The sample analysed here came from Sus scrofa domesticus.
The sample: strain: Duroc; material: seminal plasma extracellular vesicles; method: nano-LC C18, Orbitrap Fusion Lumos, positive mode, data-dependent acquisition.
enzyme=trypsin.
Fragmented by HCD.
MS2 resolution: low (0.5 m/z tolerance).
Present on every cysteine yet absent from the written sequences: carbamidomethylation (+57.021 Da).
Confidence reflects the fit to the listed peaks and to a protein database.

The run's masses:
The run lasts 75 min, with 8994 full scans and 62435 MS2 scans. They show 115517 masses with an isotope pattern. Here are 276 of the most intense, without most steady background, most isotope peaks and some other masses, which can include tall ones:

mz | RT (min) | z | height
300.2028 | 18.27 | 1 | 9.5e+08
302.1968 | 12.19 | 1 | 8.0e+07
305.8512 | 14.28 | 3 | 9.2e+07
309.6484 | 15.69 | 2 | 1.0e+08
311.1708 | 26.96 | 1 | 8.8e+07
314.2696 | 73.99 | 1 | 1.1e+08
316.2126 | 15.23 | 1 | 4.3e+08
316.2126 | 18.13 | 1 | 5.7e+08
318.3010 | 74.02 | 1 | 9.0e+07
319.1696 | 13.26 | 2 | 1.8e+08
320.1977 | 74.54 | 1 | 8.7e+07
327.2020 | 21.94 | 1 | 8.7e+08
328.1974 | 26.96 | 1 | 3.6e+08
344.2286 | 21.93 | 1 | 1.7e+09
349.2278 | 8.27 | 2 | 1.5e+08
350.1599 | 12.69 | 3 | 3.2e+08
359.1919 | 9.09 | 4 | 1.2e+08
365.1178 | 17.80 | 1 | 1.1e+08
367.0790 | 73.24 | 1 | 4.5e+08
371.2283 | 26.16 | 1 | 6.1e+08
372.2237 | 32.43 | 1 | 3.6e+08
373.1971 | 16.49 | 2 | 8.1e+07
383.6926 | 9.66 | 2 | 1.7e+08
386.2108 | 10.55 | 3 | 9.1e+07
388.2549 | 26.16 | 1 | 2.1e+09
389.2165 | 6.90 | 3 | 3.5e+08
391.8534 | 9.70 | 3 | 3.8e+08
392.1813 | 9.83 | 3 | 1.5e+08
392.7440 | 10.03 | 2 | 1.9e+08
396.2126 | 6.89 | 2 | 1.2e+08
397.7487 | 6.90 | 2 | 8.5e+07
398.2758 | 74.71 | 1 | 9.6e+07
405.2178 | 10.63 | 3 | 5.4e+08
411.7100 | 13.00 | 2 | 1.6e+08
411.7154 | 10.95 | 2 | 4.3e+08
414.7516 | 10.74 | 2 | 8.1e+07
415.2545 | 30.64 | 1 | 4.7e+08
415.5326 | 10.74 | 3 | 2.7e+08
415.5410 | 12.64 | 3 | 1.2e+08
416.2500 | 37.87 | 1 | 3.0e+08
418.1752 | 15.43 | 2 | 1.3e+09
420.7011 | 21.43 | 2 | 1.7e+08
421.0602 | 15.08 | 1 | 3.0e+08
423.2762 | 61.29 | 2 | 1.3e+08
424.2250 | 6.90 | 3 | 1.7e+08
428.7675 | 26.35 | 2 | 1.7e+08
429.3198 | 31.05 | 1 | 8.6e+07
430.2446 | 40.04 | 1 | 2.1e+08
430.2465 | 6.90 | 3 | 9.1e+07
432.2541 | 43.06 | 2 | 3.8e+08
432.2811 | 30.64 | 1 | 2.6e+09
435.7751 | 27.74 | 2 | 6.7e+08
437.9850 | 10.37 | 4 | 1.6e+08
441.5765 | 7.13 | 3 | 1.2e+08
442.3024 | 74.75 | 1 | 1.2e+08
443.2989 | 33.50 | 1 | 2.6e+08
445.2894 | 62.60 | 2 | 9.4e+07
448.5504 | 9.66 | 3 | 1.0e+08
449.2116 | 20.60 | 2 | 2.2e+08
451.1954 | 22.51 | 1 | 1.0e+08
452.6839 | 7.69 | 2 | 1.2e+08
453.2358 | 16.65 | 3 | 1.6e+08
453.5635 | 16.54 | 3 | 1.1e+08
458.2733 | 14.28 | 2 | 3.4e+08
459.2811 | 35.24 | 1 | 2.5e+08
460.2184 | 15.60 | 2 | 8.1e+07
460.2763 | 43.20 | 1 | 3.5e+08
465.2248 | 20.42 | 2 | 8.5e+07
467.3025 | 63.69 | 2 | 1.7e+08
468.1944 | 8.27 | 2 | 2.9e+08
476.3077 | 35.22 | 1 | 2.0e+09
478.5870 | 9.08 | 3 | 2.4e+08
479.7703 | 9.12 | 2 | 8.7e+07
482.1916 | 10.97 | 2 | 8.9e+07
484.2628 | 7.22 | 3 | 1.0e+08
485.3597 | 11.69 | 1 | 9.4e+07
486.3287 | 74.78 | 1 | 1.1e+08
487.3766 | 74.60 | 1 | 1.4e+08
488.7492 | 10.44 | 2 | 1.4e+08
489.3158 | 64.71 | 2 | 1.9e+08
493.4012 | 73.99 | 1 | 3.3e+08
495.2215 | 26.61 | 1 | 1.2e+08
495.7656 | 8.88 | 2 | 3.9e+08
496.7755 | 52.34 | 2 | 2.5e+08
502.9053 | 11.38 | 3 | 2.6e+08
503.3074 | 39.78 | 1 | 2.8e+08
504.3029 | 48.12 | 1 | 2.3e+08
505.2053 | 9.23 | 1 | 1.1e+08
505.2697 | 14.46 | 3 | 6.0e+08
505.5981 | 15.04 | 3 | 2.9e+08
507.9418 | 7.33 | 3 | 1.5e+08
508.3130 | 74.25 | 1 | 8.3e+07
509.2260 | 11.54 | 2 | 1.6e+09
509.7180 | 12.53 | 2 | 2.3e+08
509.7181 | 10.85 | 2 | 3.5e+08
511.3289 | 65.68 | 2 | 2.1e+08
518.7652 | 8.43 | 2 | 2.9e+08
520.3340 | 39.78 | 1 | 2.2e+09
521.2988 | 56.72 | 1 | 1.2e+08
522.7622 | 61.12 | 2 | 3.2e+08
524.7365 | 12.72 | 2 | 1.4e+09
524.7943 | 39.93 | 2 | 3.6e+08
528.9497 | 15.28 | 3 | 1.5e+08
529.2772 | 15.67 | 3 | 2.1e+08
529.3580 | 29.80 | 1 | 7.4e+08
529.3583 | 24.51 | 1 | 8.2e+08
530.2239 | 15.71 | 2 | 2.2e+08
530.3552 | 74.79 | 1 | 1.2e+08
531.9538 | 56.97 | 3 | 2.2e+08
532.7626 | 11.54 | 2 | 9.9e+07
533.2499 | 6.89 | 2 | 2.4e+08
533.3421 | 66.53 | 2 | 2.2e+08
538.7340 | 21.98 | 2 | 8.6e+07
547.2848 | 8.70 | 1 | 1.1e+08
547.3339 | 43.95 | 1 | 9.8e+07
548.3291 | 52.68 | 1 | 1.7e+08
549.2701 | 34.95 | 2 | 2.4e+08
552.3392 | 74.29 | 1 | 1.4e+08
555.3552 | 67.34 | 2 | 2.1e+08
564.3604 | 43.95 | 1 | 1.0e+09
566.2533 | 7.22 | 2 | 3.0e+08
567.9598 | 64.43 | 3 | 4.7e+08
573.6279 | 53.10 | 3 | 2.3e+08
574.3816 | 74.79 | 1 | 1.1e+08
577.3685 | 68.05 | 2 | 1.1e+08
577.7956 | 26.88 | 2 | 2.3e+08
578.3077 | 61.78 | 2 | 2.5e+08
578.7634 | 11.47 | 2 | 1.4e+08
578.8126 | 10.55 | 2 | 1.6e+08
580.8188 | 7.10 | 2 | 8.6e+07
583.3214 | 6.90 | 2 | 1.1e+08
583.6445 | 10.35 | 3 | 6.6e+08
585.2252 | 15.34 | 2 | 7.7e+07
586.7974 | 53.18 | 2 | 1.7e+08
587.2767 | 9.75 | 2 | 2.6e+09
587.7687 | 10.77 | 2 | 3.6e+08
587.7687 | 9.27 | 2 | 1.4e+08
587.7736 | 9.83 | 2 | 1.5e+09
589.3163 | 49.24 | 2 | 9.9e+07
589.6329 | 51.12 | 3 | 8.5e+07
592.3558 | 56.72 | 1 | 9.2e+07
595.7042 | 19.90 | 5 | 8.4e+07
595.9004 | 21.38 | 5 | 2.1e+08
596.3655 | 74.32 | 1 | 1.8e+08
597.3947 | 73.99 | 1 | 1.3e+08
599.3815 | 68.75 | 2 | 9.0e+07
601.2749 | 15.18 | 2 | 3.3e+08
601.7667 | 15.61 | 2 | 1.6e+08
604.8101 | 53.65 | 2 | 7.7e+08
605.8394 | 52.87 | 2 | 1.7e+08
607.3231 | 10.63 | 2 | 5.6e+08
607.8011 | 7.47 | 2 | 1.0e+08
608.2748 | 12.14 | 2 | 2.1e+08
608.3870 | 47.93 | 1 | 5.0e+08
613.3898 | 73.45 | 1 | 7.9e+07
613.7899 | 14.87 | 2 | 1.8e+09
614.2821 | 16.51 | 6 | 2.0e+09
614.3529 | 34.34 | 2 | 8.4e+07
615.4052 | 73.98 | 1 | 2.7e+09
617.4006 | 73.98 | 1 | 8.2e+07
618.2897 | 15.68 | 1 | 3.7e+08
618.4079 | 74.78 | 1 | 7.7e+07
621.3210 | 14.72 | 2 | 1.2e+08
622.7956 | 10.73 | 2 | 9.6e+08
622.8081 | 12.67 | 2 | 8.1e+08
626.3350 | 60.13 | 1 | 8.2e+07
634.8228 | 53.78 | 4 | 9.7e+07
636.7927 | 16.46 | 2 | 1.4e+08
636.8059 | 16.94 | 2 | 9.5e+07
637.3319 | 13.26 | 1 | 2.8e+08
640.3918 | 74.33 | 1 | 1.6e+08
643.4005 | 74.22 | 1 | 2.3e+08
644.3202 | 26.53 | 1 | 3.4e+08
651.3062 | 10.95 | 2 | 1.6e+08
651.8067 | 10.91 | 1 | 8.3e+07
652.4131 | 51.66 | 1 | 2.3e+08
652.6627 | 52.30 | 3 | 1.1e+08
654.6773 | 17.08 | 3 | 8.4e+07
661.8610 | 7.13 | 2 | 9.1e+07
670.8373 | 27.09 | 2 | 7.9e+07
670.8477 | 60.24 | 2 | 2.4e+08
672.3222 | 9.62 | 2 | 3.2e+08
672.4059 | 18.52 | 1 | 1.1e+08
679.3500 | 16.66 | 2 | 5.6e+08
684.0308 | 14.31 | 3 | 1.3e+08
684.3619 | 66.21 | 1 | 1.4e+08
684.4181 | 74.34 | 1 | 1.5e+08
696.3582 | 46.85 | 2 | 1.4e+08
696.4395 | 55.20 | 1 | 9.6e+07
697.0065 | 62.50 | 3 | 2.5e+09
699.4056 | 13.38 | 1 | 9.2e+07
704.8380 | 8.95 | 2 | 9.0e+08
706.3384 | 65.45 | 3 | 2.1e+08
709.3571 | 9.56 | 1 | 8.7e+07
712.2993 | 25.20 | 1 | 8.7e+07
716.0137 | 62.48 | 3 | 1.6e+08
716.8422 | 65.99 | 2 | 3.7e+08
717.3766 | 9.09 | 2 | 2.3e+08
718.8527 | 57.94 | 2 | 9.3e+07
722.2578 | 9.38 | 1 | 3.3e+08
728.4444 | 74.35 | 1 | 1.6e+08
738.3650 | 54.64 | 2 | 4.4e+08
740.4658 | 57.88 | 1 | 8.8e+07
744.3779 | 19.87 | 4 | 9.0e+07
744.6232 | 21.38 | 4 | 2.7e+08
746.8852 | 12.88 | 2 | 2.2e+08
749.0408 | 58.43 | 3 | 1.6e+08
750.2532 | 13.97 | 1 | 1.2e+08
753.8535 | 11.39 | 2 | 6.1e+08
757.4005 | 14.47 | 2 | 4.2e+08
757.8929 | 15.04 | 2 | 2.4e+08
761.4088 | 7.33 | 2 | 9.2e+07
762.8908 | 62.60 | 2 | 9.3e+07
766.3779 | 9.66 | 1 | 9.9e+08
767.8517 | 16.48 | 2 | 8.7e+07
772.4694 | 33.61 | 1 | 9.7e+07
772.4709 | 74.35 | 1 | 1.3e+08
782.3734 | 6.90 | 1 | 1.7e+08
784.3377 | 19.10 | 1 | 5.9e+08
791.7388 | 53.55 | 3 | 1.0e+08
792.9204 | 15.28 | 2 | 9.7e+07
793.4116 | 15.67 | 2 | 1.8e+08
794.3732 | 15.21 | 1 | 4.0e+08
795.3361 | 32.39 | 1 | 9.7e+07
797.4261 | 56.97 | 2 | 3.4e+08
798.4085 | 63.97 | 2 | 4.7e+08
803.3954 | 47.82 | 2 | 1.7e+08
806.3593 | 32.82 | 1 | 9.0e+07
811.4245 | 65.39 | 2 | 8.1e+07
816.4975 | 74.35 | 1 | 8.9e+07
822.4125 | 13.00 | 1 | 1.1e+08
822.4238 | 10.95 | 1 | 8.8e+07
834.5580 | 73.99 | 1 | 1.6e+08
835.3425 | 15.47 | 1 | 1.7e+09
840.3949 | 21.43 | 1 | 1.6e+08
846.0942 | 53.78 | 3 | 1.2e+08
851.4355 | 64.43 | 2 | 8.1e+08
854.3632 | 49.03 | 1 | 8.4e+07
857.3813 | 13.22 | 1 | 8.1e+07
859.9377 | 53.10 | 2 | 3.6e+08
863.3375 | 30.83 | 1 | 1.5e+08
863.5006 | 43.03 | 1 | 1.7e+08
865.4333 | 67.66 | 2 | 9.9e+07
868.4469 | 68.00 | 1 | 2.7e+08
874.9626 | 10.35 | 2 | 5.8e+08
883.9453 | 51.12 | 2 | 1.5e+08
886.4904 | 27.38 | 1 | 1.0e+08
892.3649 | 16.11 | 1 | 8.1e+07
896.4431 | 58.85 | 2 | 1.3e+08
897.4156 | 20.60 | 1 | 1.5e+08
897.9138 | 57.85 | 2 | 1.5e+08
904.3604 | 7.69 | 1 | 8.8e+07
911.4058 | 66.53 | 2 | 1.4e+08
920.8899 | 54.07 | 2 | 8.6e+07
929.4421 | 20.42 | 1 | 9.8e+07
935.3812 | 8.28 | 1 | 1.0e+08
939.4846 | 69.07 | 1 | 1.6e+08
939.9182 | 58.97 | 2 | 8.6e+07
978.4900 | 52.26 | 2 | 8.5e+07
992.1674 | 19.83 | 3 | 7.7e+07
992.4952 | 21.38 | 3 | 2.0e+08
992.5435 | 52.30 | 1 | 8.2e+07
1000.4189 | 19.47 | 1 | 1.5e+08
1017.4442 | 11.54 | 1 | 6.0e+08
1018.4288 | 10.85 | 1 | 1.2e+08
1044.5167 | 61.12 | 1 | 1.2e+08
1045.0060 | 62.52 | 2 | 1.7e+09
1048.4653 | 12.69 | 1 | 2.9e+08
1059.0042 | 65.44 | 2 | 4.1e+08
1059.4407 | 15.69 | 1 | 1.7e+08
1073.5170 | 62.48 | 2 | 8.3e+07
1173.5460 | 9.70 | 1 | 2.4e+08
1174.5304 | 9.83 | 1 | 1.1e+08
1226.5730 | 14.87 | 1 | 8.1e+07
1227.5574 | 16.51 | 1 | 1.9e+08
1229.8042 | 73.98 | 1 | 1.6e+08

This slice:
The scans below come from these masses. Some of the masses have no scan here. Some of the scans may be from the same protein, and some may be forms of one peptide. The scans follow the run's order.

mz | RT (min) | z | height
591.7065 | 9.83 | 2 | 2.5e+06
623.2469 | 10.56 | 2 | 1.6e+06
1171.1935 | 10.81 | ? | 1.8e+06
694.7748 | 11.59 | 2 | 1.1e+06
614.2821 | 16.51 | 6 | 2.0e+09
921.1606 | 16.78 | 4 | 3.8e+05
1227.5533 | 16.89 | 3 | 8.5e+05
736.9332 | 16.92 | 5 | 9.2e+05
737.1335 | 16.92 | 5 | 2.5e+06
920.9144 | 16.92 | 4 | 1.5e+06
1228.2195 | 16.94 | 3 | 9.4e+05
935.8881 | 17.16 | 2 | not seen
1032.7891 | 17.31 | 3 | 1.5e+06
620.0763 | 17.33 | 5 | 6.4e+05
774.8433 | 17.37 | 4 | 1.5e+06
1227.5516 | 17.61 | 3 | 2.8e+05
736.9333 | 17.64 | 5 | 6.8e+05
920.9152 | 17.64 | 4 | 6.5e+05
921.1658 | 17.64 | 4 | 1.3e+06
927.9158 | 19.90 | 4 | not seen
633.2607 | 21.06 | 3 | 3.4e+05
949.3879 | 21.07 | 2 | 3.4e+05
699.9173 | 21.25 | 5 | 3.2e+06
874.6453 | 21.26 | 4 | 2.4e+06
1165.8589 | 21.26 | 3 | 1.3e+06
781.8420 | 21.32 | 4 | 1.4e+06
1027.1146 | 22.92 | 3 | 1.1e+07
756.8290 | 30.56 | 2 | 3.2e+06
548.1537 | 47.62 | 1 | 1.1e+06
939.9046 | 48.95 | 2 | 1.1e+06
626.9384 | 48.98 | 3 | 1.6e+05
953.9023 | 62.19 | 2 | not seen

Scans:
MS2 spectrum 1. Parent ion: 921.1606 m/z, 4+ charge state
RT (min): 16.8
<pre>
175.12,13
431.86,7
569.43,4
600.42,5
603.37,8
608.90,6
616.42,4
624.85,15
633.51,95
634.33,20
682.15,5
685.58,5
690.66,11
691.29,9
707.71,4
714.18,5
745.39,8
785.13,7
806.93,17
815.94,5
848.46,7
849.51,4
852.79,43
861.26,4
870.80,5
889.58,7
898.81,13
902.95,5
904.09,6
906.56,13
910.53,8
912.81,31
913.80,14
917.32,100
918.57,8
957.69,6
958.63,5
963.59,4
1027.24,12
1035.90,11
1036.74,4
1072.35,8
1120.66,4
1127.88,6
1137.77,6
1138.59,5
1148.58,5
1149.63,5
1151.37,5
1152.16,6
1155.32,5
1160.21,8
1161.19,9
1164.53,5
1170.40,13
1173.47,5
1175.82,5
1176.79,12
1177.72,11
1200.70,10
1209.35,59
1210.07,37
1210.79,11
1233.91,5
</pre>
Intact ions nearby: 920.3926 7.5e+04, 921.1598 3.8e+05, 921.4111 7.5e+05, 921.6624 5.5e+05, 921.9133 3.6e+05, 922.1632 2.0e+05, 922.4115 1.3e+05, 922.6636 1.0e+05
Interpreted peaks:
175.12,y1
431.86,b6²⁺
569.43,y8²⁺
603.37,y4
608.90,b10²⁺
633.51,y9²⁺
690.66,y17³⁺ or y10²⁺
806.93,b14²⁺
815.94,y12²⁺
912.81,y14²⁺
963.59,y15²⁺
1027.24,b27³⁺ or y17-NH3²⁺
1035.90,y17²⁺
1148.58,y19²⁺
1176.79,y20²⁺
1209.35,b22²⁺
Best hit: CDNCRRPGAELGPEGSTGHSYN(+0.98)QYSQRYHQR
Match confidence: 70%
Alternative assignments: CDNCRRPGAELGPEGSTGHSYNQ(+0.98)YSQRYHQR 10%; CDNCRRPGAELGPEGSTGHSYNQYSQ(+0.98)RYHQR 10%
From: Fibronectin (FN1, A0A8D1VDG8)

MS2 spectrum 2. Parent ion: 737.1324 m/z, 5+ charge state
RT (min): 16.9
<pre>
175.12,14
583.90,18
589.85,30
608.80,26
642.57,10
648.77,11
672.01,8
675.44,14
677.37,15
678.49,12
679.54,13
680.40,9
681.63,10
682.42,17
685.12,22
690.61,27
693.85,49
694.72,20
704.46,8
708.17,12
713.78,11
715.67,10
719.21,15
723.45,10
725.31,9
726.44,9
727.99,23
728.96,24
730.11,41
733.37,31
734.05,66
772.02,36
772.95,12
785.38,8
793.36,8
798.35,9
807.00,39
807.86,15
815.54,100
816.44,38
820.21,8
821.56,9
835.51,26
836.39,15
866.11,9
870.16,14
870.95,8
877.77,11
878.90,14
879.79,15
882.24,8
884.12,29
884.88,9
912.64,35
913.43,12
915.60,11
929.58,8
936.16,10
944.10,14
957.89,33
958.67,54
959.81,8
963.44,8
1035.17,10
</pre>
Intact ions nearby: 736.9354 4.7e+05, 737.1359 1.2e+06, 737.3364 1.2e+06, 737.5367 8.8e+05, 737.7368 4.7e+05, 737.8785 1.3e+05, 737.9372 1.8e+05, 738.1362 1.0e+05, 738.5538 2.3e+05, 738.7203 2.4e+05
Interpreted peaks:
175.12,y1
608.80,b10²⁺
642.57,y15³⁺
690.61,y17³⁺ or y10²⁺
693.85,b12²⁺
772.02,y11²⁺
807.00,b14²⁺
815.54,y12²⁺
835.51,b15²⁺
878.90,b16²⁺
884.12,y13²⁺
912.64,y14²⁺
929.58,b17²⁺
957.89,b18²⁺
963.44,y15²⁺
1035.17,y17²⁺
Best hit: CDNCRRPGAELGPEGSTGHSYNQYSQRYHQR via the M+1 peak
Match confidence: 85%
From: Fibronectin (FN1, A0A8D1VDG8)

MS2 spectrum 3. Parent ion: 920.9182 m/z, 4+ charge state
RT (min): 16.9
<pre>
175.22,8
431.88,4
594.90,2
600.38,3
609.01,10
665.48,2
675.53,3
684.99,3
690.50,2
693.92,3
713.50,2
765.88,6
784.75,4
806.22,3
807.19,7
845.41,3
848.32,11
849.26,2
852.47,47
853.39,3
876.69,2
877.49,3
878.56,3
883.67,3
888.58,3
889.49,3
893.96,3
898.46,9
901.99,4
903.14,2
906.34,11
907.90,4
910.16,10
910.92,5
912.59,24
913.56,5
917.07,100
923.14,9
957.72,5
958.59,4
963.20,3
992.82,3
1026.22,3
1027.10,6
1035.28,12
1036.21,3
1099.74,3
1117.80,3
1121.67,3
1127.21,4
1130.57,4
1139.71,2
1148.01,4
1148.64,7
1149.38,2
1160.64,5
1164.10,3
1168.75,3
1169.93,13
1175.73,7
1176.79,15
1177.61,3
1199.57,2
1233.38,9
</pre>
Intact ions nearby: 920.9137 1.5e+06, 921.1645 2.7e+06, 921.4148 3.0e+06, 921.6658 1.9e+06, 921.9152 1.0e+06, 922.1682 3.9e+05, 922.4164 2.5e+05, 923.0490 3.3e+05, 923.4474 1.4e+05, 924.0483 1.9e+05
Interpreted peaks:
175.22,y1
609.01,b10²⁺
845.41,b6-NH3
912.59,y14²⁺
963.20,y15²⁺
1035.28,y17²⁺
1099.74,y18²⁺
1148.01,y19²⁺
1169.93,b30³⁺
1176.79,y20²⁺
1233.38,y21²⁺
Best hit: CDNCRRPGAELGPEGSTGHSYNQYSQRYHQR
Match confidence: 99%
From: Fibronectin (FN1, A0A8D1VDG8)

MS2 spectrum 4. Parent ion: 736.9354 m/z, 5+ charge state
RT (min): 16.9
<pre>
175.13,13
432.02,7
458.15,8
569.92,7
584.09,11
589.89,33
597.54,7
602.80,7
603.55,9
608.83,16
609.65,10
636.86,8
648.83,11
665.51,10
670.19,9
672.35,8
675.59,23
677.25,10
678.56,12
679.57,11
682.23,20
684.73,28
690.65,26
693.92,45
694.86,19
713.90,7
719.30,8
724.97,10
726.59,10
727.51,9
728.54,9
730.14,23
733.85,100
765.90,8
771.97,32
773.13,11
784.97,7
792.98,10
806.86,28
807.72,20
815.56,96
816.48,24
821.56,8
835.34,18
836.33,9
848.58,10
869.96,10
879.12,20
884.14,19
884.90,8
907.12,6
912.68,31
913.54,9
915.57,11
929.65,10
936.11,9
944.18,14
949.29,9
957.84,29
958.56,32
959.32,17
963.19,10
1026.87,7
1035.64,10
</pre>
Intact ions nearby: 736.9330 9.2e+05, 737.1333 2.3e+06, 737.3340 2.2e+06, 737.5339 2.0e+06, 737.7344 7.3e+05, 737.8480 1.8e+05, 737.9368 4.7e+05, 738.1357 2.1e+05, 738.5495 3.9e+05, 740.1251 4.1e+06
Same neutral mass as scan 3, at another charge and at about the same time. Recurring here: scan 3's b10²⁺, y1, y14²⁺ and y15²⁺.
Interpreted peaks:
175.13,y1
432.02,b6²⁺
603.55,y4
608.83,b10²⁺
665.51,b11²⁺ or y16-H2O³⁺
690.65,y17³⁺ or y10²⁺
693.92,b12²⁺
713.90,b20³⁺
765.90,y19³⁺
771.97,y11²⁺
784.97,y20³⁺
806.86,b14²⁺
815.56,y12²⁺
835.34,b15²⁺
869.96,b16-H2O²⁺
879.12,b16²⁺
884.14,y13²⁺
912.68,y14²⁺
929.65,b17²⁺
957.84,b18²⁺
963.19,y15²⁺
Best hit: CDNCRRPGAELGPEGSTGHSYNQYSQRYHQR
Match confidence: 99%
From: Fibronectin (FN1, A0A8D1VDG8)

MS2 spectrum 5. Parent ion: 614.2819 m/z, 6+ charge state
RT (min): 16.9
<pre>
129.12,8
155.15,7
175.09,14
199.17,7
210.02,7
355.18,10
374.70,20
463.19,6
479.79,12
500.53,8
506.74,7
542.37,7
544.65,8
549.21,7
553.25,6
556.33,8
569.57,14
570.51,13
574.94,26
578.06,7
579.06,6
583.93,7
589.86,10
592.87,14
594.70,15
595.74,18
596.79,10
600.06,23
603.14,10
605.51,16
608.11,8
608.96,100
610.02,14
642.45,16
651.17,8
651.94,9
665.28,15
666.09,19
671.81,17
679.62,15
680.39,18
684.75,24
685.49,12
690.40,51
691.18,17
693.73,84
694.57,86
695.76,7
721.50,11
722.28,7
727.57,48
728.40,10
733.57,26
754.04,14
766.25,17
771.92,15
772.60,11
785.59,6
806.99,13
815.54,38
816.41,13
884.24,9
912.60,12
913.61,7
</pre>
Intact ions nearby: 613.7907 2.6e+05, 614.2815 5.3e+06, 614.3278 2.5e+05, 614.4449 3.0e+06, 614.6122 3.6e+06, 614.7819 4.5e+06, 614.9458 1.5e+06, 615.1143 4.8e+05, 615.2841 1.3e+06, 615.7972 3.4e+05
The same neutral mass as scan 3, at another charge and at about the same time. The peaks in common include that scan's b10²⁺, y1 and y14²⁺.
Interpreted peaks:
175.09,y1
569.57,y8²⁺
603.14,y4
608.96,b10²⁺
642.45,y15³⁺
690.40,y17³⁺ or y10²⁺
693.73,b12²⁺
733.57,y18³⁺ or b13-H2O²⁺
771.92,y11²⁺
806.99,b14²⁺
815.54,y12²⁺
912.60,y14²⁺
Best hit: CDNCRRPGAELGPEGSTGHSYNQYSQRYHQR
Match confidence: 90%
From: Fibronectin (FN1, A0A8D1VDG8)

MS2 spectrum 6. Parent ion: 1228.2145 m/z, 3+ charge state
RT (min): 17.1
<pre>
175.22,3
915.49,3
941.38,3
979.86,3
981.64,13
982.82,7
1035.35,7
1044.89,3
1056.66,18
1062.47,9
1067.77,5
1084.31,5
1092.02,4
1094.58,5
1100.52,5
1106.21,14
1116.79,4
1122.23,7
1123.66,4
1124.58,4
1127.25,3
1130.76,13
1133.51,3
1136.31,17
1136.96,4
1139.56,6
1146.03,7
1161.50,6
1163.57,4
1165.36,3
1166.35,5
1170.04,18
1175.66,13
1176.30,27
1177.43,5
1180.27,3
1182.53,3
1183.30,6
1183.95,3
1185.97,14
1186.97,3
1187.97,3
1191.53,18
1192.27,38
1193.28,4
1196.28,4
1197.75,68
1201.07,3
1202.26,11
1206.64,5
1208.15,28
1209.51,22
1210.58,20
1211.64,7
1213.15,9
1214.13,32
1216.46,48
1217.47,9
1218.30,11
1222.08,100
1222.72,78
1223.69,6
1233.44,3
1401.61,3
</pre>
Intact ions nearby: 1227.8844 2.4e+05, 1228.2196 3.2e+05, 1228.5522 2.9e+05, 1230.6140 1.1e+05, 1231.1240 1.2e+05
Interpreted peaks:
175.22,y1
941.38,b7-H2O
1136.31,y29³⁺
1170.04,b30³⁺
1216.46,b10
1217.47,b10 M+1
1222.08,precursor-H2O³⁺
Best hit: CDNCRRPGAELGPEGSTGHSYN(+0.98)QYSQRYHQR via the M+1 peak
Match confidence: 15%
Alternative assignments: CDN(+0.98)CRRPGAELGPEGSTGHSYNQYSQRYHQR via the M+1 peak 10%; CDNCRRPGAELGPEGSTGHSYNQYSQRYHQR via the M+2 peak 10%; CDNCRRPGAELGPEGSTGHSYNQYSQ(+0.98)RYHQR via the M+1 peak 5%
From: Fibronectin (FN1, A0A8D1VDG8), if the peptide is right

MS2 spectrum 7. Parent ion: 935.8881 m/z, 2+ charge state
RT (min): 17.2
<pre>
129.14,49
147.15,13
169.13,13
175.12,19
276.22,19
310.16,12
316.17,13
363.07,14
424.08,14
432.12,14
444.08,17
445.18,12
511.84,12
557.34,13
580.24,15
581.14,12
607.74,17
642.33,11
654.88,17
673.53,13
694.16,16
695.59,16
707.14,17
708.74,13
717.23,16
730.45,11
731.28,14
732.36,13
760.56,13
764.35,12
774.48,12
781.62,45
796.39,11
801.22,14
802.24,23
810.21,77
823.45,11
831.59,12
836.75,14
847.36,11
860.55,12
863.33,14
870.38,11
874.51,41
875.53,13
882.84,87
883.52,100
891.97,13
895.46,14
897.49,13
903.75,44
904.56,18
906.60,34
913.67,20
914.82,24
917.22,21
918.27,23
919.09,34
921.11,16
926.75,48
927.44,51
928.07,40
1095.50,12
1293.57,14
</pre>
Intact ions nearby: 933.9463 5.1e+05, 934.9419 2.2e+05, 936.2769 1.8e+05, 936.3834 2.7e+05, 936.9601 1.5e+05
Interpreted peaks:
129.14,y1-H2O
147.15,y1
276.22,b2
310.16,y2
363.07,b3
424.08,y3
432.12,b4-H2O
580.24,y5
764.35,b6
781.62,b13²⁺
810.21,y7
926.75,precursor-H2O²⁺
1293.57,y10
Best hit: CDSSKWCHDN(+0.98)GVNYK
Match confidence: 80%
From: Fibronectin (FN1, A0A8D1VDG8), if the peptide is right

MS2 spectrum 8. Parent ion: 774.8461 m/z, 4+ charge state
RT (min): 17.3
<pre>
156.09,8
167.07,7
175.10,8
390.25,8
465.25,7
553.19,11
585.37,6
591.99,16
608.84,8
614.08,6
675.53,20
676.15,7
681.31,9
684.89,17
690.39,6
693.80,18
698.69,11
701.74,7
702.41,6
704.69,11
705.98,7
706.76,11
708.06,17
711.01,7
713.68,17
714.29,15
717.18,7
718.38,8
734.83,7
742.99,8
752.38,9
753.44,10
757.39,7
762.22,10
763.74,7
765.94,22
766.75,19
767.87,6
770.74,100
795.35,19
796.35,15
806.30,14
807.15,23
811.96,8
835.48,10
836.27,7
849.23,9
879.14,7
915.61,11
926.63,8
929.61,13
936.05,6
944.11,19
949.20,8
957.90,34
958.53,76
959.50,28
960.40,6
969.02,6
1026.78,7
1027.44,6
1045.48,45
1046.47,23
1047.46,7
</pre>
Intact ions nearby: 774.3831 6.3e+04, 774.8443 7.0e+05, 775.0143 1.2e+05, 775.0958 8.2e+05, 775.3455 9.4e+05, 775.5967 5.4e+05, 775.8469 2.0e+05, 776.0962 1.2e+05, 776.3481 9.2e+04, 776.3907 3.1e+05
Relative to scan 4, the neutral mass is about 584.29 Da lighter. Recurring here: scan 4's b10²⁺, b12²⁺, b14²⁺, b15²⁺, b16²⁺, b17²⁺, b18²⁺ and y1. Shifted by that mass, divided by the ion's charge: that scan's y13²⁺ to 591.99 (y9²⁺ here).
Interpreted peaks:
175.10,y1
390.25,y3
553.19,y4
591.99,y9²⁺
608.84,b10²⁺
681.31,y5
684.89,b19³⁺ or b12-H2O²⁺
693.80,b12²⁺
713.68,y20³⁺ or b20³⁺
770.74,precursor-H2O⁴⁺
795.35,y6
806.30,b22³⁺
807.15,b14²⁺
835.48,b15²⁺
879.14,b16²⁺
929.61,b17²⁺
957.90,b18²⁺
958.53,y7
1026.78,b19²⁺
1027.44,y8-H2O
1045.48,y8
1046.47,y8 M+1
Best hit: CDNCRRPGAELGPEGSTGHSYNQYSQR
Match confidence: 99%
From: Fibronectin (FN1, A0A8D1VDG8)

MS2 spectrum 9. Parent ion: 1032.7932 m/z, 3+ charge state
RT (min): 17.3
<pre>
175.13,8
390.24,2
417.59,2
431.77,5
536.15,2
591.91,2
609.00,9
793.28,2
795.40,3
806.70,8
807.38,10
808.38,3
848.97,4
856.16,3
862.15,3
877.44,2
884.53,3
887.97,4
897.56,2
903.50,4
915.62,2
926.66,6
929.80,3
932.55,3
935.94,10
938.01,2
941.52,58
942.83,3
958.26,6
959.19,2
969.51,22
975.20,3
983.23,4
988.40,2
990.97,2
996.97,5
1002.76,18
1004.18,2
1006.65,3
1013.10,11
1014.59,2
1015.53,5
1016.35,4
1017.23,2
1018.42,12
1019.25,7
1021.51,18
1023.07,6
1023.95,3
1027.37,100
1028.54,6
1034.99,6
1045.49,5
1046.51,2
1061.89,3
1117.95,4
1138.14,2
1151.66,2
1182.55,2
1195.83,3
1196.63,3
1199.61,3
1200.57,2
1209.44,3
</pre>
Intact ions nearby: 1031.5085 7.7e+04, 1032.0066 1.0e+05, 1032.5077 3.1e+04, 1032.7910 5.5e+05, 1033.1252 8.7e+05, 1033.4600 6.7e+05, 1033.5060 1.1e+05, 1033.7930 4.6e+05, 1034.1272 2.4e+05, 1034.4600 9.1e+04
The same neutral mass as scan 8, in a different charge state and at about the same time. Recurring here: that scan's b10²⁺, y1, y6 and y8.
Interpreted peaks:
175.13,y1
609.00,b10²⁺
795.40,y6
884.53,y16²⁺
1018.42,b19-NH3²⁺
1045.49,y8
1046.51,y8 M+1
1117.95,y21²⁺
1151.66,b21²⁺
1182.55,y9
Best hit: CDNCRRPGAELGPEGSTGHSYNQYSQR
Match confidence: 99%
From: Fibronectin (FN1, A0A8D1VDG8)

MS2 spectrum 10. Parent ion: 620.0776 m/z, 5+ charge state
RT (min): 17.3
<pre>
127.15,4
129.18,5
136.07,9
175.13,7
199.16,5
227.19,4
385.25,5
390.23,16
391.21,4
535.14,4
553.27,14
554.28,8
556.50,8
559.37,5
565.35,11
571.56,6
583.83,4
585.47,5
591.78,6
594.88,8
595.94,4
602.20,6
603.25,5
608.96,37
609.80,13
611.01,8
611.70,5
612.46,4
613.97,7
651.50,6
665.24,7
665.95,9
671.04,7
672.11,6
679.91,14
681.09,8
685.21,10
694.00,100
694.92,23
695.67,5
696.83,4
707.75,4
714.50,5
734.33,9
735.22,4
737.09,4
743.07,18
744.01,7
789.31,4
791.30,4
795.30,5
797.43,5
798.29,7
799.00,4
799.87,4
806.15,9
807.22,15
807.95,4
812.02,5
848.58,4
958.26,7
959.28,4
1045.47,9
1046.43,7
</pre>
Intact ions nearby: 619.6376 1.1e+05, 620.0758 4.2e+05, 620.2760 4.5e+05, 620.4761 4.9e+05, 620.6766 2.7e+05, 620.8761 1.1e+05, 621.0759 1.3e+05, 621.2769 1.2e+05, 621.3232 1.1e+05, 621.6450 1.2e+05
Same neutral mass as scan 8, in a different charge state and at about the same time. The peaks in common include scan 8's b10²⁺, b12²⁺, b22³⁺, y1, y3, y4, y6 and y8.
Interpreted peaks:
136.07,immonium Y
175.13,y1
390.23,y3
391.21,y3 M+1
553.27,y4
608.96,b10²⁺
694.00,b12²⁺
743.07,y13²⁺
795.30,y6
806.15,b22³⁺
807.22,b14²⁺ or y14²⁺
1045.47,y8
1046.43,y8 M+1
Best hit: CDNCRRPGAELGPEGSTGHSYNQYSQR
Match confidence: 99%
From: Fibronectin (FN1, A0A8D1VDG8)

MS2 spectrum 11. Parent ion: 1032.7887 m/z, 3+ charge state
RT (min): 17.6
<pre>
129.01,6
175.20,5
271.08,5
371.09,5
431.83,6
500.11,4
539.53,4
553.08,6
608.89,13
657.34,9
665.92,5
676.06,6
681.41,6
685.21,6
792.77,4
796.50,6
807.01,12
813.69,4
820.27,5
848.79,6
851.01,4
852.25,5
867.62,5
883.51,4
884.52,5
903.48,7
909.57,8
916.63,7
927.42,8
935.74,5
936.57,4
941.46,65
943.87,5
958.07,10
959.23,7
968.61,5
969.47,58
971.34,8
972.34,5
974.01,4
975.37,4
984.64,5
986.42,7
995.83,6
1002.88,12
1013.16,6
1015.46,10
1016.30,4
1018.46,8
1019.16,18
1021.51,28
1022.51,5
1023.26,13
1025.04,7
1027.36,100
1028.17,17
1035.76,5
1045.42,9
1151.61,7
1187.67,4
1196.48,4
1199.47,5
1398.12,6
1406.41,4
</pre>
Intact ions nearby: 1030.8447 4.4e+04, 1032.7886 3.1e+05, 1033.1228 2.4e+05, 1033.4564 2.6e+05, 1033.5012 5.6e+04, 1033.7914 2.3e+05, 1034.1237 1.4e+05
Same neutral mass as scan 10, at another charge and at about the same time. Shared peaks include that scan's b10²⁺, y1, y4 and y8.
Interpreted peaks:
175.20,y1
553.08,y4
608.89,b10²⁺
681.41,y5
807.01,b14²⁺
884.52,y16²⁺
958.07,b18²⁺
1045.42,y8
1151.61,b21²⁺
Best hit: CDNCRRPGAELGPEGSTGHSYNQYSQR
Match confidence: 99%
From: Fibronectin (FN1, A0A8D1VDG8)

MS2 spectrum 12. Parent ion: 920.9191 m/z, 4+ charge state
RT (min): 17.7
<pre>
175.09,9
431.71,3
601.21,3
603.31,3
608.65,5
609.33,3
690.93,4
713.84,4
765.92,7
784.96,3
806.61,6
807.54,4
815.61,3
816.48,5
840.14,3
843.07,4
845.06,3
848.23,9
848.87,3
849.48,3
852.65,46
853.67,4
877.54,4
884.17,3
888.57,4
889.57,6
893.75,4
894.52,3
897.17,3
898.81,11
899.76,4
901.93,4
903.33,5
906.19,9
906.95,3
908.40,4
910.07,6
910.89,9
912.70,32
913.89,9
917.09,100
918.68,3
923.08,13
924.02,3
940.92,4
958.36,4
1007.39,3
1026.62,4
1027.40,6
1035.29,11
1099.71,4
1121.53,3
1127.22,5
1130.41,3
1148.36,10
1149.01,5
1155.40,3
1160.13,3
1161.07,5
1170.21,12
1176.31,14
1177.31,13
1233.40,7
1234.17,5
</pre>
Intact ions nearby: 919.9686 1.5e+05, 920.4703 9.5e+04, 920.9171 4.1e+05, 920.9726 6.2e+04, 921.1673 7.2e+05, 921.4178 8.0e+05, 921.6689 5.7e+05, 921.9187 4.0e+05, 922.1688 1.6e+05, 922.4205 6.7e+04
Same neutral mass as scan 5, at another charge. Recurring here: scan 5's y1, y4 and y14²⁺.
Interpreted peaks:
175.09,y1
603.31,y4
912.70,y14²⁺
1035.29,y17²⁺
1099.71,y18²⁺
1148.36,y19²⁺
1176.31,y20²⁺
Best hit: CDNCRRPGAELGPEGSTGHSYNQYSQRYHQR
Match confidence: 90%
From: Fibronectin (FN1, A0A8D1VDG8)

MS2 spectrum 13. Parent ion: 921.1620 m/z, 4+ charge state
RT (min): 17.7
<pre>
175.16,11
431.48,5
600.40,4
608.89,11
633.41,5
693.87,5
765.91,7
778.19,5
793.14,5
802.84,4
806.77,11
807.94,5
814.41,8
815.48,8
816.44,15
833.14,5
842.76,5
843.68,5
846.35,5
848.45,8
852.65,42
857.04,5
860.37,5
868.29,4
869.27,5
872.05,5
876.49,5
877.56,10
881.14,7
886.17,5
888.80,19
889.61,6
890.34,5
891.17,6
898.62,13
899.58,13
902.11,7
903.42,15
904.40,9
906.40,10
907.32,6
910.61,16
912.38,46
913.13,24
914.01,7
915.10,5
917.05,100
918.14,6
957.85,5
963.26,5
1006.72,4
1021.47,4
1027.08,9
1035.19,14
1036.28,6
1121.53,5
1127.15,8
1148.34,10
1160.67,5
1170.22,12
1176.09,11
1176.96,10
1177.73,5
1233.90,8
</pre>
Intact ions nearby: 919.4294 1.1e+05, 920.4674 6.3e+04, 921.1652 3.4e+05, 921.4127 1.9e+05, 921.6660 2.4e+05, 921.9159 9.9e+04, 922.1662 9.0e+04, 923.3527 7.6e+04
Interpreted peaks:
175.16,y1
608.89,b10²⁺
693.87,b12²⁺
806.77,b14²⁺ or b22³⁺
903.42,b24³⁺
917.05,precursor-H2O⁴⁺
957.85,b18²⁺
1127.15,b29³⁺
1148.34,y19²⁺
1170.22,b30³⁺
Best hit: CDNCRRPGAELGPEGSTGHSYN(+0.98)QYSQRYHQR
Match confidence: 30%
Alternative assignments: CDNCRRPGAELGPEGSTGHSYNQYSQRYHQR via the M+1 peak 25%; CDNCRRPGAELGPEGSTGHSYNQYSQRYHQ(+0.98)R 15%; CDNCRRPGAELGPEGSTGHSYNQYSQ(+0.98)RYHQR 15%
From: Fibronectin (FN1, A0A8D1VDG8)

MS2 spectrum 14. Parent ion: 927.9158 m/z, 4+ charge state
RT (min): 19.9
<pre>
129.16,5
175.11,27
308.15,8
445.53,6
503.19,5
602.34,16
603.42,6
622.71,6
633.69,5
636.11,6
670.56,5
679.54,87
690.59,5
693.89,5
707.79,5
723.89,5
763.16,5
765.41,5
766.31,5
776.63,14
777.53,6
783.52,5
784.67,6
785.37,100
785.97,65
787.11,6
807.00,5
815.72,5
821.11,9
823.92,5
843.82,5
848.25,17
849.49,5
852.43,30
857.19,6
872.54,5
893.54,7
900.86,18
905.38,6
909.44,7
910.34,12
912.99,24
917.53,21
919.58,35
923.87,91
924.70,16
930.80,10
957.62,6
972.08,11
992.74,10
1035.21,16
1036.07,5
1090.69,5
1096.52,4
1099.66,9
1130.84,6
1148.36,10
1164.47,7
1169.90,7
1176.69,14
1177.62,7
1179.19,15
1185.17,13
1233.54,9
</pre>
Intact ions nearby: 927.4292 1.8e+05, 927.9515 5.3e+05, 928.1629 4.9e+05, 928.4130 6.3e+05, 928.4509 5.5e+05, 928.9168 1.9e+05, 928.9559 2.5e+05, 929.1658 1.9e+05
Relative to scan 5, this peptide measures about 27.99 Da heavier. Recurring here: scan 5's y1. Moved by the same mass, divided by the ion's charge: that scan's b10²⁺ to 622.71, b12²⁺ to 707.79, b14²⁺ to 821.11.
Interpreted peaks:
175.11,y1
622.71,b10²⁺
679.54,b11²⁺
707.79,b12²⁺
821.11,b14²⁺
972.08,b18²⁺
992.74,y26³⁺
1035.21,y17²⁺
1099.66,y18²⁺
1148.36,y19²⁺
1176.69,y20²⁺
1179.19,b30³⁺
1233.54,y21²⁺
Best hit: (+27.99)-CDNCRRPGAELGPEGSTGHSYNQYSQRYHQR
Match confidence: 60%
From: Fibronectin (FN1, A0A8D1VDG8), if the peptide is right

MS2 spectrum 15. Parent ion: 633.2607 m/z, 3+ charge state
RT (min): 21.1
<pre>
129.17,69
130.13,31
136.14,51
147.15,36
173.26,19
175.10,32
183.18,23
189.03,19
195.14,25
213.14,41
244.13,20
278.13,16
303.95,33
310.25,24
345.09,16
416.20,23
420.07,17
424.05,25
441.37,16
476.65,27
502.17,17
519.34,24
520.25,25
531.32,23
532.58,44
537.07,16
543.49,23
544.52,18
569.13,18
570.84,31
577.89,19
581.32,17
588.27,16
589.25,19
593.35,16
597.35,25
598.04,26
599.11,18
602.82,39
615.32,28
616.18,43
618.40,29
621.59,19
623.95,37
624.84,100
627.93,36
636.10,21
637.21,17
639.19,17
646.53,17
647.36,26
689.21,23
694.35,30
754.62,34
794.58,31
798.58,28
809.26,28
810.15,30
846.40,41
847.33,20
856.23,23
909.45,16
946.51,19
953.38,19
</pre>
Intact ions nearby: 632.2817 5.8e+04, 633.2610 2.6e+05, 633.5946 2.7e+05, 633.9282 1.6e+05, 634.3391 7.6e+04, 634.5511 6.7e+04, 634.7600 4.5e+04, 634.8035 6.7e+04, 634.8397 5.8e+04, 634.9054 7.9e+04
Interpreted peaks:
129.17,y1-H2O
136.14,immonium Y
147.15,y1
189.03,b1
303.95,b2
310.25,y2
424.05,y3
476.65,b7²⁺
532.58,y13³⁺
570.84,y14³⁺
589.25,b5-NH3
602.82,b9²⁺
694.35,y6
754.62,y12²⁺
794.58,b13²⁺
809.26,y7
946.51,y8
Best hit: (+27.99)-CDSSKWCHDNGVNYK
Match confidence: 90%
From: Fibronectin (FN1, A0A8D1VDG8)

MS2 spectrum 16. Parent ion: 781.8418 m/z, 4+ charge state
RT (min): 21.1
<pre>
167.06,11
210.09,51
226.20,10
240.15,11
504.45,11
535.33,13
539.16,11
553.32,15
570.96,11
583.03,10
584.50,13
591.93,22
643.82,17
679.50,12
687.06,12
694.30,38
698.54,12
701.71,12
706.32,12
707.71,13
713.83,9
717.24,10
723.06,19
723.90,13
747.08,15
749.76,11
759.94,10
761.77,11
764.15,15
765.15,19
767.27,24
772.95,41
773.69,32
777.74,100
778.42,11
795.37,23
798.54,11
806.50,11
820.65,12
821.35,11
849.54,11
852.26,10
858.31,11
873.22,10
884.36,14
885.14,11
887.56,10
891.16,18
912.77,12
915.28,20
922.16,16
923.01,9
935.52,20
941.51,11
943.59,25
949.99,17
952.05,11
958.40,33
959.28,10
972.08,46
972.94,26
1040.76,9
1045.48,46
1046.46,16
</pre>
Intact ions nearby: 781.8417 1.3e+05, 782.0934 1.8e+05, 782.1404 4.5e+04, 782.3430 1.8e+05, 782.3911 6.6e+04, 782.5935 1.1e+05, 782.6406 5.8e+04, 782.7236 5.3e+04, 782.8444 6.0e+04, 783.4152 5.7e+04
Interpreted peaks: none
Best hit: no peptide assigned

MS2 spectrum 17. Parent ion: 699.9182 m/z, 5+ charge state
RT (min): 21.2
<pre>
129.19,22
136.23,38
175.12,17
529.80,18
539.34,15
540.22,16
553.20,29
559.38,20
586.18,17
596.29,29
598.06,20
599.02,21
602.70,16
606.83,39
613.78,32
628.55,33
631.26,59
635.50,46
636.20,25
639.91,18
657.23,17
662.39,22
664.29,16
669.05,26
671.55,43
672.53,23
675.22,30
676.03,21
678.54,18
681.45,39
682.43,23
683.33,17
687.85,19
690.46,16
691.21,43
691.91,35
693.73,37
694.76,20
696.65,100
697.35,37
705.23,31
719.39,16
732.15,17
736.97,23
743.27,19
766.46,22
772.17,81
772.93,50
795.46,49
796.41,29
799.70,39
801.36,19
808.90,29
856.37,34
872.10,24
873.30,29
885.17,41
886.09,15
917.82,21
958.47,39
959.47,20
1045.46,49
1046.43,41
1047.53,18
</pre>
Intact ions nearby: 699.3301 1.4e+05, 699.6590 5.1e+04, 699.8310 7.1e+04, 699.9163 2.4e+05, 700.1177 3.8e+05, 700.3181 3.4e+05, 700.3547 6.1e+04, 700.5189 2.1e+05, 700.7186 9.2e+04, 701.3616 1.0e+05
Relative to scan 9, the neutral mass is about 399.20 Da heavier. Recurring here: scan 9's y1, y6 and y8.
Interpreted peaks:
136.23,immonium Y
175.12,y1
553.20,y4 or b8²⁺
596.29,b15³⁺
628.55,b16³⁺
631.26,b9²⁺
657.23,b5-H2O
664.29,y5-NH3
671.55,b17³⁺
675.22,b5
681.45,y5
682.43,y5 M+1
690.46,b18³⁺
696.65,precursor-H2O⁵⁺
795.46,y6
796.41,y6 M+1
856.37,y15²⁺
958.47,y7
959.47,y7 M+1
1045.46,y8
1046.43,y8 M+1
Best hit: GWRCDNCRRPGAELGPEGSTGHSYNQYSQR
Match confidence: 99%
From: Fibronectin (FN1, A0A8D1VDG8)

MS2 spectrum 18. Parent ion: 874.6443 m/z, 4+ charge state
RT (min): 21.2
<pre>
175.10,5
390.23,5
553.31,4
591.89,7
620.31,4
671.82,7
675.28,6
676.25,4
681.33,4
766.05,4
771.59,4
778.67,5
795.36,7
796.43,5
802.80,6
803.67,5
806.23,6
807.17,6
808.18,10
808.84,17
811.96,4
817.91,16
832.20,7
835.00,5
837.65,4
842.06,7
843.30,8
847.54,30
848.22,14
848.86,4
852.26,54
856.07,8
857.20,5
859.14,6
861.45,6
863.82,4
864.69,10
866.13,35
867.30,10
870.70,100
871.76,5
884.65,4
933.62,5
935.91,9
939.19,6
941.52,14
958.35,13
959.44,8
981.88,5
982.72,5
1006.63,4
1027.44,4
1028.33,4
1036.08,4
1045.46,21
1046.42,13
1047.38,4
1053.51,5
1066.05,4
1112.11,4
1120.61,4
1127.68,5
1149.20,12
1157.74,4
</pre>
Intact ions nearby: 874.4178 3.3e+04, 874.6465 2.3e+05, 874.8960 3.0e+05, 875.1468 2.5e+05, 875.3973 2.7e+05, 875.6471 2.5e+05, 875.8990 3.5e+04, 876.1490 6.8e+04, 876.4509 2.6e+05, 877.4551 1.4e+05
The same neutral mass as scan 17, in a different charge state and at about the same time. Recurring here: scan 17's b5, y1, y5, y6, y7, y8 and y15²⁺.
Interpreted peaks:
175.10,y1
390.23,y3
675.28,b5
676.25,b5 M+1
681.33,y5
795.36,y6
808.84,b13²⁺
817.91,b22³⁺
856.07,y15²⁺
864.69,b14²⁺
958.35,y7
959.44,y7 M+1
1006.63,b17²⁺
1045.46,y8
1046.42,y8 M+1
1157.74,b21²⁺
Best hit: GWRCDNCRRPGAELGPEGSTGHSYNQYSQR
Match confidence: 99%
From: Fibronectin (FN1, A0A8D1VDG8)

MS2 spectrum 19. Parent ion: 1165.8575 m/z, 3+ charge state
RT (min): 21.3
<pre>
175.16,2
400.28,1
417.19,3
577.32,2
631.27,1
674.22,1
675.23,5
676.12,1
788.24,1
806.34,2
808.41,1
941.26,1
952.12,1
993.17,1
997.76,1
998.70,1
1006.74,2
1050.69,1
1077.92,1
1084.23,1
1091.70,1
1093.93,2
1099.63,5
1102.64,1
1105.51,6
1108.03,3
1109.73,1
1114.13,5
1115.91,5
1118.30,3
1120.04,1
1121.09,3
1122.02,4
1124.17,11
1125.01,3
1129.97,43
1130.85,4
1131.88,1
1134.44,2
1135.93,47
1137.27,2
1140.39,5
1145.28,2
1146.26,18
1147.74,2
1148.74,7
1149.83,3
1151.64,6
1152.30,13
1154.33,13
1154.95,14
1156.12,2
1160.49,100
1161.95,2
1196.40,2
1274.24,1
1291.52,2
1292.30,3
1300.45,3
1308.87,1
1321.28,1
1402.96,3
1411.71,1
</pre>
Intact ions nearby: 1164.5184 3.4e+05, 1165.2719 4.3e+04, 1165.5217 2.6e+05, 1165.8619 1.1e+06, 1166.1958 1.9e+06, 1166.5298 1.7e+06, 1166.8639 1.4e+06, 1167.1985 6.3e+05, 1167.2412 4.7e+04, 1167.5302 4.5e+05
Interpreted peaks:
675.23,b5
676.12,b5 M+1
1006.74,b17²⁺
1105.51,b8
1108.03,b29³⁺
1118.30,y21²⁺
1148.74,b21-H2O²⁺
1196.40,y22²⁺
Best hit: GWRCDNCRRPGAELGPEGSTGHSYNQYSQR
Match confidence: 90%
From: Fibronectin (FN1, A0A8D1VDG8)

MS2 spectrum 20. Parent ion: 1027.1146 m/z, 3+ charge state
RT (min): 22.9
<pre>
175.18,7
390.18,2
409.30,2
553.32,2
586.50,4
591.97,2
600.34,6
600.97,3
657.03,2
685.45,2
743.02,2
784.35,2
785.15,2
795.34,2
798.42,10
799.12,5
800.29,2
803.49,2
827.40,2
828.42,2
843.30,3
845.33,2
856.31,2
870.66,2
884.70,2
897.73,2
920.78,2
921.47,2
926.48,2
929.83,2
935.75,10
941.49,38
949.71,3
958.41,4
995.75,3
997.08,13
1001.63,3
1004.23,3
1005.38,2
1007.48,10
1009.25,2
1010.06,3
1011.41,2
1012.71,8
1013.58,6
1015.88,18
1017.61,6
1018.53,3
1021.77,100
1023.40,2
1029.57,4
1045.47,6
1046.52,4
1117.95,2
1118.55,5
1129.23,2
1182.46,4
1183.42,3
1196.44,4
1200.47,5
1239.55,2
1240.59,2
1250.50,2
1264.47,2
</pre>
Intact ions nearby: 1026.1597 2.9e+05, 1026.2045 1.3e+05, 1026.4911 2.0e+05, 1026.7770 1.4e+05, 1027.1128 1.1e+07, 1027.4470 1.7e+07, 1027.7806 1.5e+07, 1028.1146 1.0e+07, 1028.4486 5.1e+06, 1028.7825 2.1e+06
Relative to scan 11, this peptide measures about 17.02 Da lighter. Shared peaks include that scan's y1 and y8. Shifted by that mass, divided by the ion's charge: scan 11's b10²⁺ to 600.34.
Interpreted peaks:
175.18,y1
390.18,y3
600.34,b10²⁺
685.45,b12²⁺
795.34,y6
798.42,b14²⁺ or y14-H2O²⁺
845.33,b6
935.75,y25³⁺
958.41,y7
1045.47,y8
1046.52,y8 M+1
1239.55,y10
1240.59,y10 M+1
Best hit: CDN(-17.03)CRRPGAELGPEGSTGHSYNQYSQR
Match confidence: 70%
From: Fibronectin (FN1, A0A8D1VDG8), if the peptide is right

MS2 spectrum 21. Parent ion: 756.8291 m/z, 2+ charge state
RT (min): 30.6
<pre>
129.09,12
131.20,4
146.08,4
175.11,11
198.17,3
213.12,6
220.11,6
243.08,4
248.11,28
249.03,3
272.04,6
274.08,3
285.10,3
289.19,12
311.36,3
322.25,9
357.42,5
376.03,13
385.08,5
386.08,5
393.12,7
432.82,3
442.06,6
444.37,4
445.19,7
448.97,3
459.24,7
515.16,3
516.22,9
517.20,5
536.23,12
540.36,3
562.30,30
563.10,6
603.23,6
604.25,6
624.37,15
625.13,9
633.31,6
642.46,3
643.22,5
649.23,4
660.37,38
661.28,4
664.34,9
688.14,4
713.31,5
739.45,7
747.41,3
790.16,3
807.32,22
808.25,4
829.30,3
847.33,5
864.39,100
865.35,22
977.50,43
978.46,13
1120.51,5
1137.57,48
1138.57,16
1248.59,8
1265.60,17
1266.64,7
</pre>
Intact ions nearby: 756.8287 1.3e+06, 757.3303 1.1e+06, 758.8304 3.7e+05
Interpreted peaks:
175.11,y1
220.11,a2
248.11,b2
322.25,y2
376.03,b3
432.82,y8²⁺
459.24,y3
516.22,y4
536.23,b4
603.23,y5
624.37,y11-H2O²⁺
633.31,y11²⁺
642.46,y6-H2O
643.22,y6-NH3
649.23,b5
660.37,y6
661.28,y6 M+1
713.31,y12²⁺
807.32,y7
808.25,y7 M+1
847.33,y8-NH3
864.39,y8
865.35,y8 M+1
977.50,y9
978.46,y9 M+1
1120.51,y10-NH3
1137.57,y10
1138.57,y10 M+1
1248.59,y11-NH3
1265.60,y11
1266.64,y11 M+1
Best hit: SCQCLGFGSGHFR
Match confidence: 99%
From: Fibronectin (FN1, A0A8D1VDG8)

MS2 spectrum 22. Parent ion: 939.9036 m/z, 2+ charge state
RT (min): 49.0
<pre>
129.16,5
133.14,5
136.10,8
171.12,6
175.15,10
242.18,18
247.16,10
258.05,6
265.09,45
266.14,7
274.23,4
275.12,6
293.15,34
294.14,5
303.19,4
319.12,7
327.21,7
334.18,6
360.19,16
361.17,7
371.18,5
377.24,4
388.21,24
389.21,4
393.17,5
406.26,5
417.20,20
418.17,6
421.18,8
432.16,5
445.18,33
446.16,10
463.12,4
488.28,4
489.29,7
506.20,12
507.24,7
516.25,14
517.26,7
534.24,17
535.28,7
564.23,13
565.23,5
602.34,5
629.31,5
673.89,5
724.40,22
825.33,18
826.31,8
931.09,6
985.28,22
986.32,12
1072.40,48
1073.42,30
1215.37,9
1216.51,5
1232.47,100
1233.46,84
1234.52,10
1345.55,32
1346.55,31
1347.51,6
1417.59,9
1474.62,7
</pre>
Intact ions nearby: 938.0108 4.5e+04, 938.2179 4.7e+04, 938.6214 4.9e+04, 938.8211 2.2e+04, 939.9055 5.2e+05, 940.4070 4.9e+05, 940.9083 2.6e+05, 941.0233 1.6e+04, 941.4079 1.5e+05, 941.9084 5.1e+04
Interpreted peaks:
136.10,immonium Y
175.15,y1
265.09,a2
275.12,b2-H2O
293.15,b2
303.19,y2
360.19,y3
388.21,b3-H2O
389.21,b3-H2O M+1
406.26,b3
417.20,y4
418.17,y4 M+1
445.18,b4-H2O
446.16,b4-H2O M+1
463.12,b4
506.20,a5
516.25,b5-H2O
534.24,b5
535.28,b5 M+1
564.23,y5
565.23,y5 M+1
629.31,b6-H2O
724.40,y6
825.33,y7
826.31,y7 M+1
931.09,precursor-H2O²⁺
985.28,y8
986.32,y8 M+1
1072.40,y9
1073.42,y9 M+1
1215.37,y10-NH3
1216.51,y10-NH3 M+1
1232.47,y10
1233.46,y10 M+1
1345.55,y11
1346.55,y11 M+1
Best hit: EYLGAICSCTCFGGQR
Match confidence: 99%
From: Fibronectin (FN1, A0A8D1VDG8)

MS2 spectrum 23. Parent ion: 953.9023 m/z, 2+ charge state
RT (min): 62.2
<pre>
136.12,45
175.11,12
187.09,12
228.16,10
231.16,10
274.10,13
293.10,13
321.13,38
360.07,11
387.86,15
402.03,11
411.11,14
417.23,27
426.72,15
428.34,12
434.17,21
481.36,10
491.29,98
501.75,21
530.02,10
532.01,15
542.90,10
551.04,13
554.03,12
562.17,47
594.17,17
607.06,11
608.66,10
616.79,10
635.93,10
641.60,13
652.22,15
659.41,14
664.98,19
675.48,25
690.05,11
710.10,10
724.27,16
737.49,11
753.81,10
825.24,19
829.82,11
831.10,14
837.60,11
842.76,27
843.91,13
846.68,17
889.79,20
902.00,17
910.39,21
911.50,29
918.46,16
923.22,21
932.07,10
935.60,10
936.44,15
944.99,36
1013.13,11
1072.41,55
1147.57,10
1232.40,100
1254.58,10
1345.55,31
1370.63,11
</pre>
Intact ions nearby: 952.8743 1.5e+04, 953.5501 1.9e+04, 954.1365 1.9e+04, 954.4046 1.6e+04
Against scan 22, the neutral mass is about 28.00 Da heavier. Shared peaks include that scan's y1, y3, y4, y6, y7, y9, y10 and y11. Shifted by that mass: that scan's b2 to 321.13, b3 to 434.17, b4 to 491.29, b5 to 562.17.
Interpreted peaks:
136.12,immonium Y
175.11,y1
293.10,a2
321.13,b2
360.07,y3
417.23,y4
434.17,b3
491.29,b4
562.17,b5
616.79,y10²⁺
724.27,y6
737.49,y13²⁺
825.24,y7
944.99,precursor-H2O²⁺
1072.41,y9
1232.40,y10
1345.55,y11
Best hit: (+27.99)-EYLGAICSCTCFGGQR
Match confidence: 90%
From: Fibronectin (FN1, A0A8D1VDG8)

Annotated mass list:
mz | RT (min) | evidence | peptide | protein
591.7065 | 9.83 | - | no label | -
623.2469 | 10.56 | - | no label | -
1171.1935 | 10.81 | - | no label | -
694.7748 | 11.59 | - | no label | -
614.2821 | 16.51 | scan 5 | CDNCRRPGAELGPEGSTGHSYNQYSQRYHQR | FN1
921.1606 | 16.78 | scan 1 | CDNCRRPGAELGPEGSTGHSYN(+0.98)QYSQRYHQR (site uncertain) | FN1
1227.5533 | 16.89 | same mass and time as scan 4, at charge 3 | CDNCRRPGAELGPEGSTGHSYNQYSQRYHQR | FN1
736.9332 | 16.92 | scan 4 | CDNCRRPGAELGPEGSTGHSYNQYSQRYHQR | FN1
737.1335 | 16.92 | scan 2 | CDNCRRPGAELGPEGSTGHSYNQYSQRYHQR via the M+1 peak | FN1
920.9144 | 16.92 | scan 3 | CDNCRRPGAELGPEGSTGHSYNQYSQRYHQR | FN1
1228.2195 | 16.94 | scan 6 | CDNCRRPGAELGPEGSTGHSYN(+0.98)QYSQRYHQR via the M+1 peak (only a guess) | FN1, if the peptide is right
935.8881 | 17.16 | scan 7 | CDSSKWCHDN(+0.98)GVNYK (uncertain) | FN1, if the peptide is right
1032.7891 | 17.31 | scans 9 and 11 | CDNCRRPGAELGPEGSTGHSYNQYSQR | FN1
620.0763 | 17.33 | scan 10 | CDNCRRPGAELGPEGSTGHSYNQYSQR | FN1
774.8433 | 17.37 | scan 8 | CDNCRRPGAELGPEGSTGHSYNQYSQR | FN1
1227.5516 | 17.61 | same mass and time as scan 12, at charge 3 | CDNCRRPGAELGPEGSTGHSYNQYSQRYHQR | FN1
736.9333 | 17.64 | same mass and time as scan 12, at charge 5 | CDNCRRPGAELGPEGSTGHSYNQYSQRYHQR | FN1
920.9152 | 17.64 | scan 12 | CDNCRRPGAELGPEGSTGHSYNQYSQRYHQR | FN1
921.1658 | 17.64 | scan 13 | CDNCRRPGAELGPEGSTGHSYN(+0.98)QYSQRYHQR (modification uncertain) | FN1
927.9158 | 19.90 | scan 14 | (+27.99)-CDNCRRPGAELGPEGSTGHSYNQYSQRYHQR (uncertain) | FN1, if the peptide is right
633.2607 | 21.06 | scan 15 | (+27.99)-CDSSKWCHDNGVNYK | FN1
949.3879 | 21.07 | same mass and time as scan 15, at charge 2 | (+27.99)-CDSSKWCHDNGVNYK | FN1
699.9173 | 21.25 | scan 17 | GWRCDNCRRPGAELGPEGSTGHSYNQYSQR | FN1
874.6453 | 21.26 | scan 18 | GWRCDNCRRPGAELGPEGSTGHSYNQYSQR | FN1
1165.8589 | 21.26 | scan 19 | GWRCDNCRRPGAELGPEGSTGHSYNQYSQR | FN1
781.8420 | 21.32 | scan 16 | no label | -
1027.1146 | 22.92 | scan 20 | CDN(-17.03)CRRPGAELGPEGSTGHSYNQYSQR (uncertain) | FN1, if the peptide is right
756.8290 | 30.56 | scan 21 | SCQCLGFGSGHFR | FN1
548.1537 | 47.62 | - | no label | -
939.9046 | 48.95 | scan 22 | EYLGAICSCTCFGGQR | FN1
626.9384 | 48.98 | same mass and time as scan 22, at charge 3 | EYLGAICSCTCFGGQR | FN1
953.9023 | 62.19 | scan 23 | (+27.99)-EYLGAICSCTCFGGQR | FN1

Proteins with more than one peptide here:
- Scans 1, 2, 3, 4, 5, 8, 9, 10, 11, 12, 13, 15, 17, 18, 19, 21, 22 and 23: 6 peptides of Fibronectin (FN1, A0A8D1VDG8). These scans cover residues 2324-2351 and 2403-2452 of its 2478 residues. Scans 6, 7, 14 and 20 may belong here too.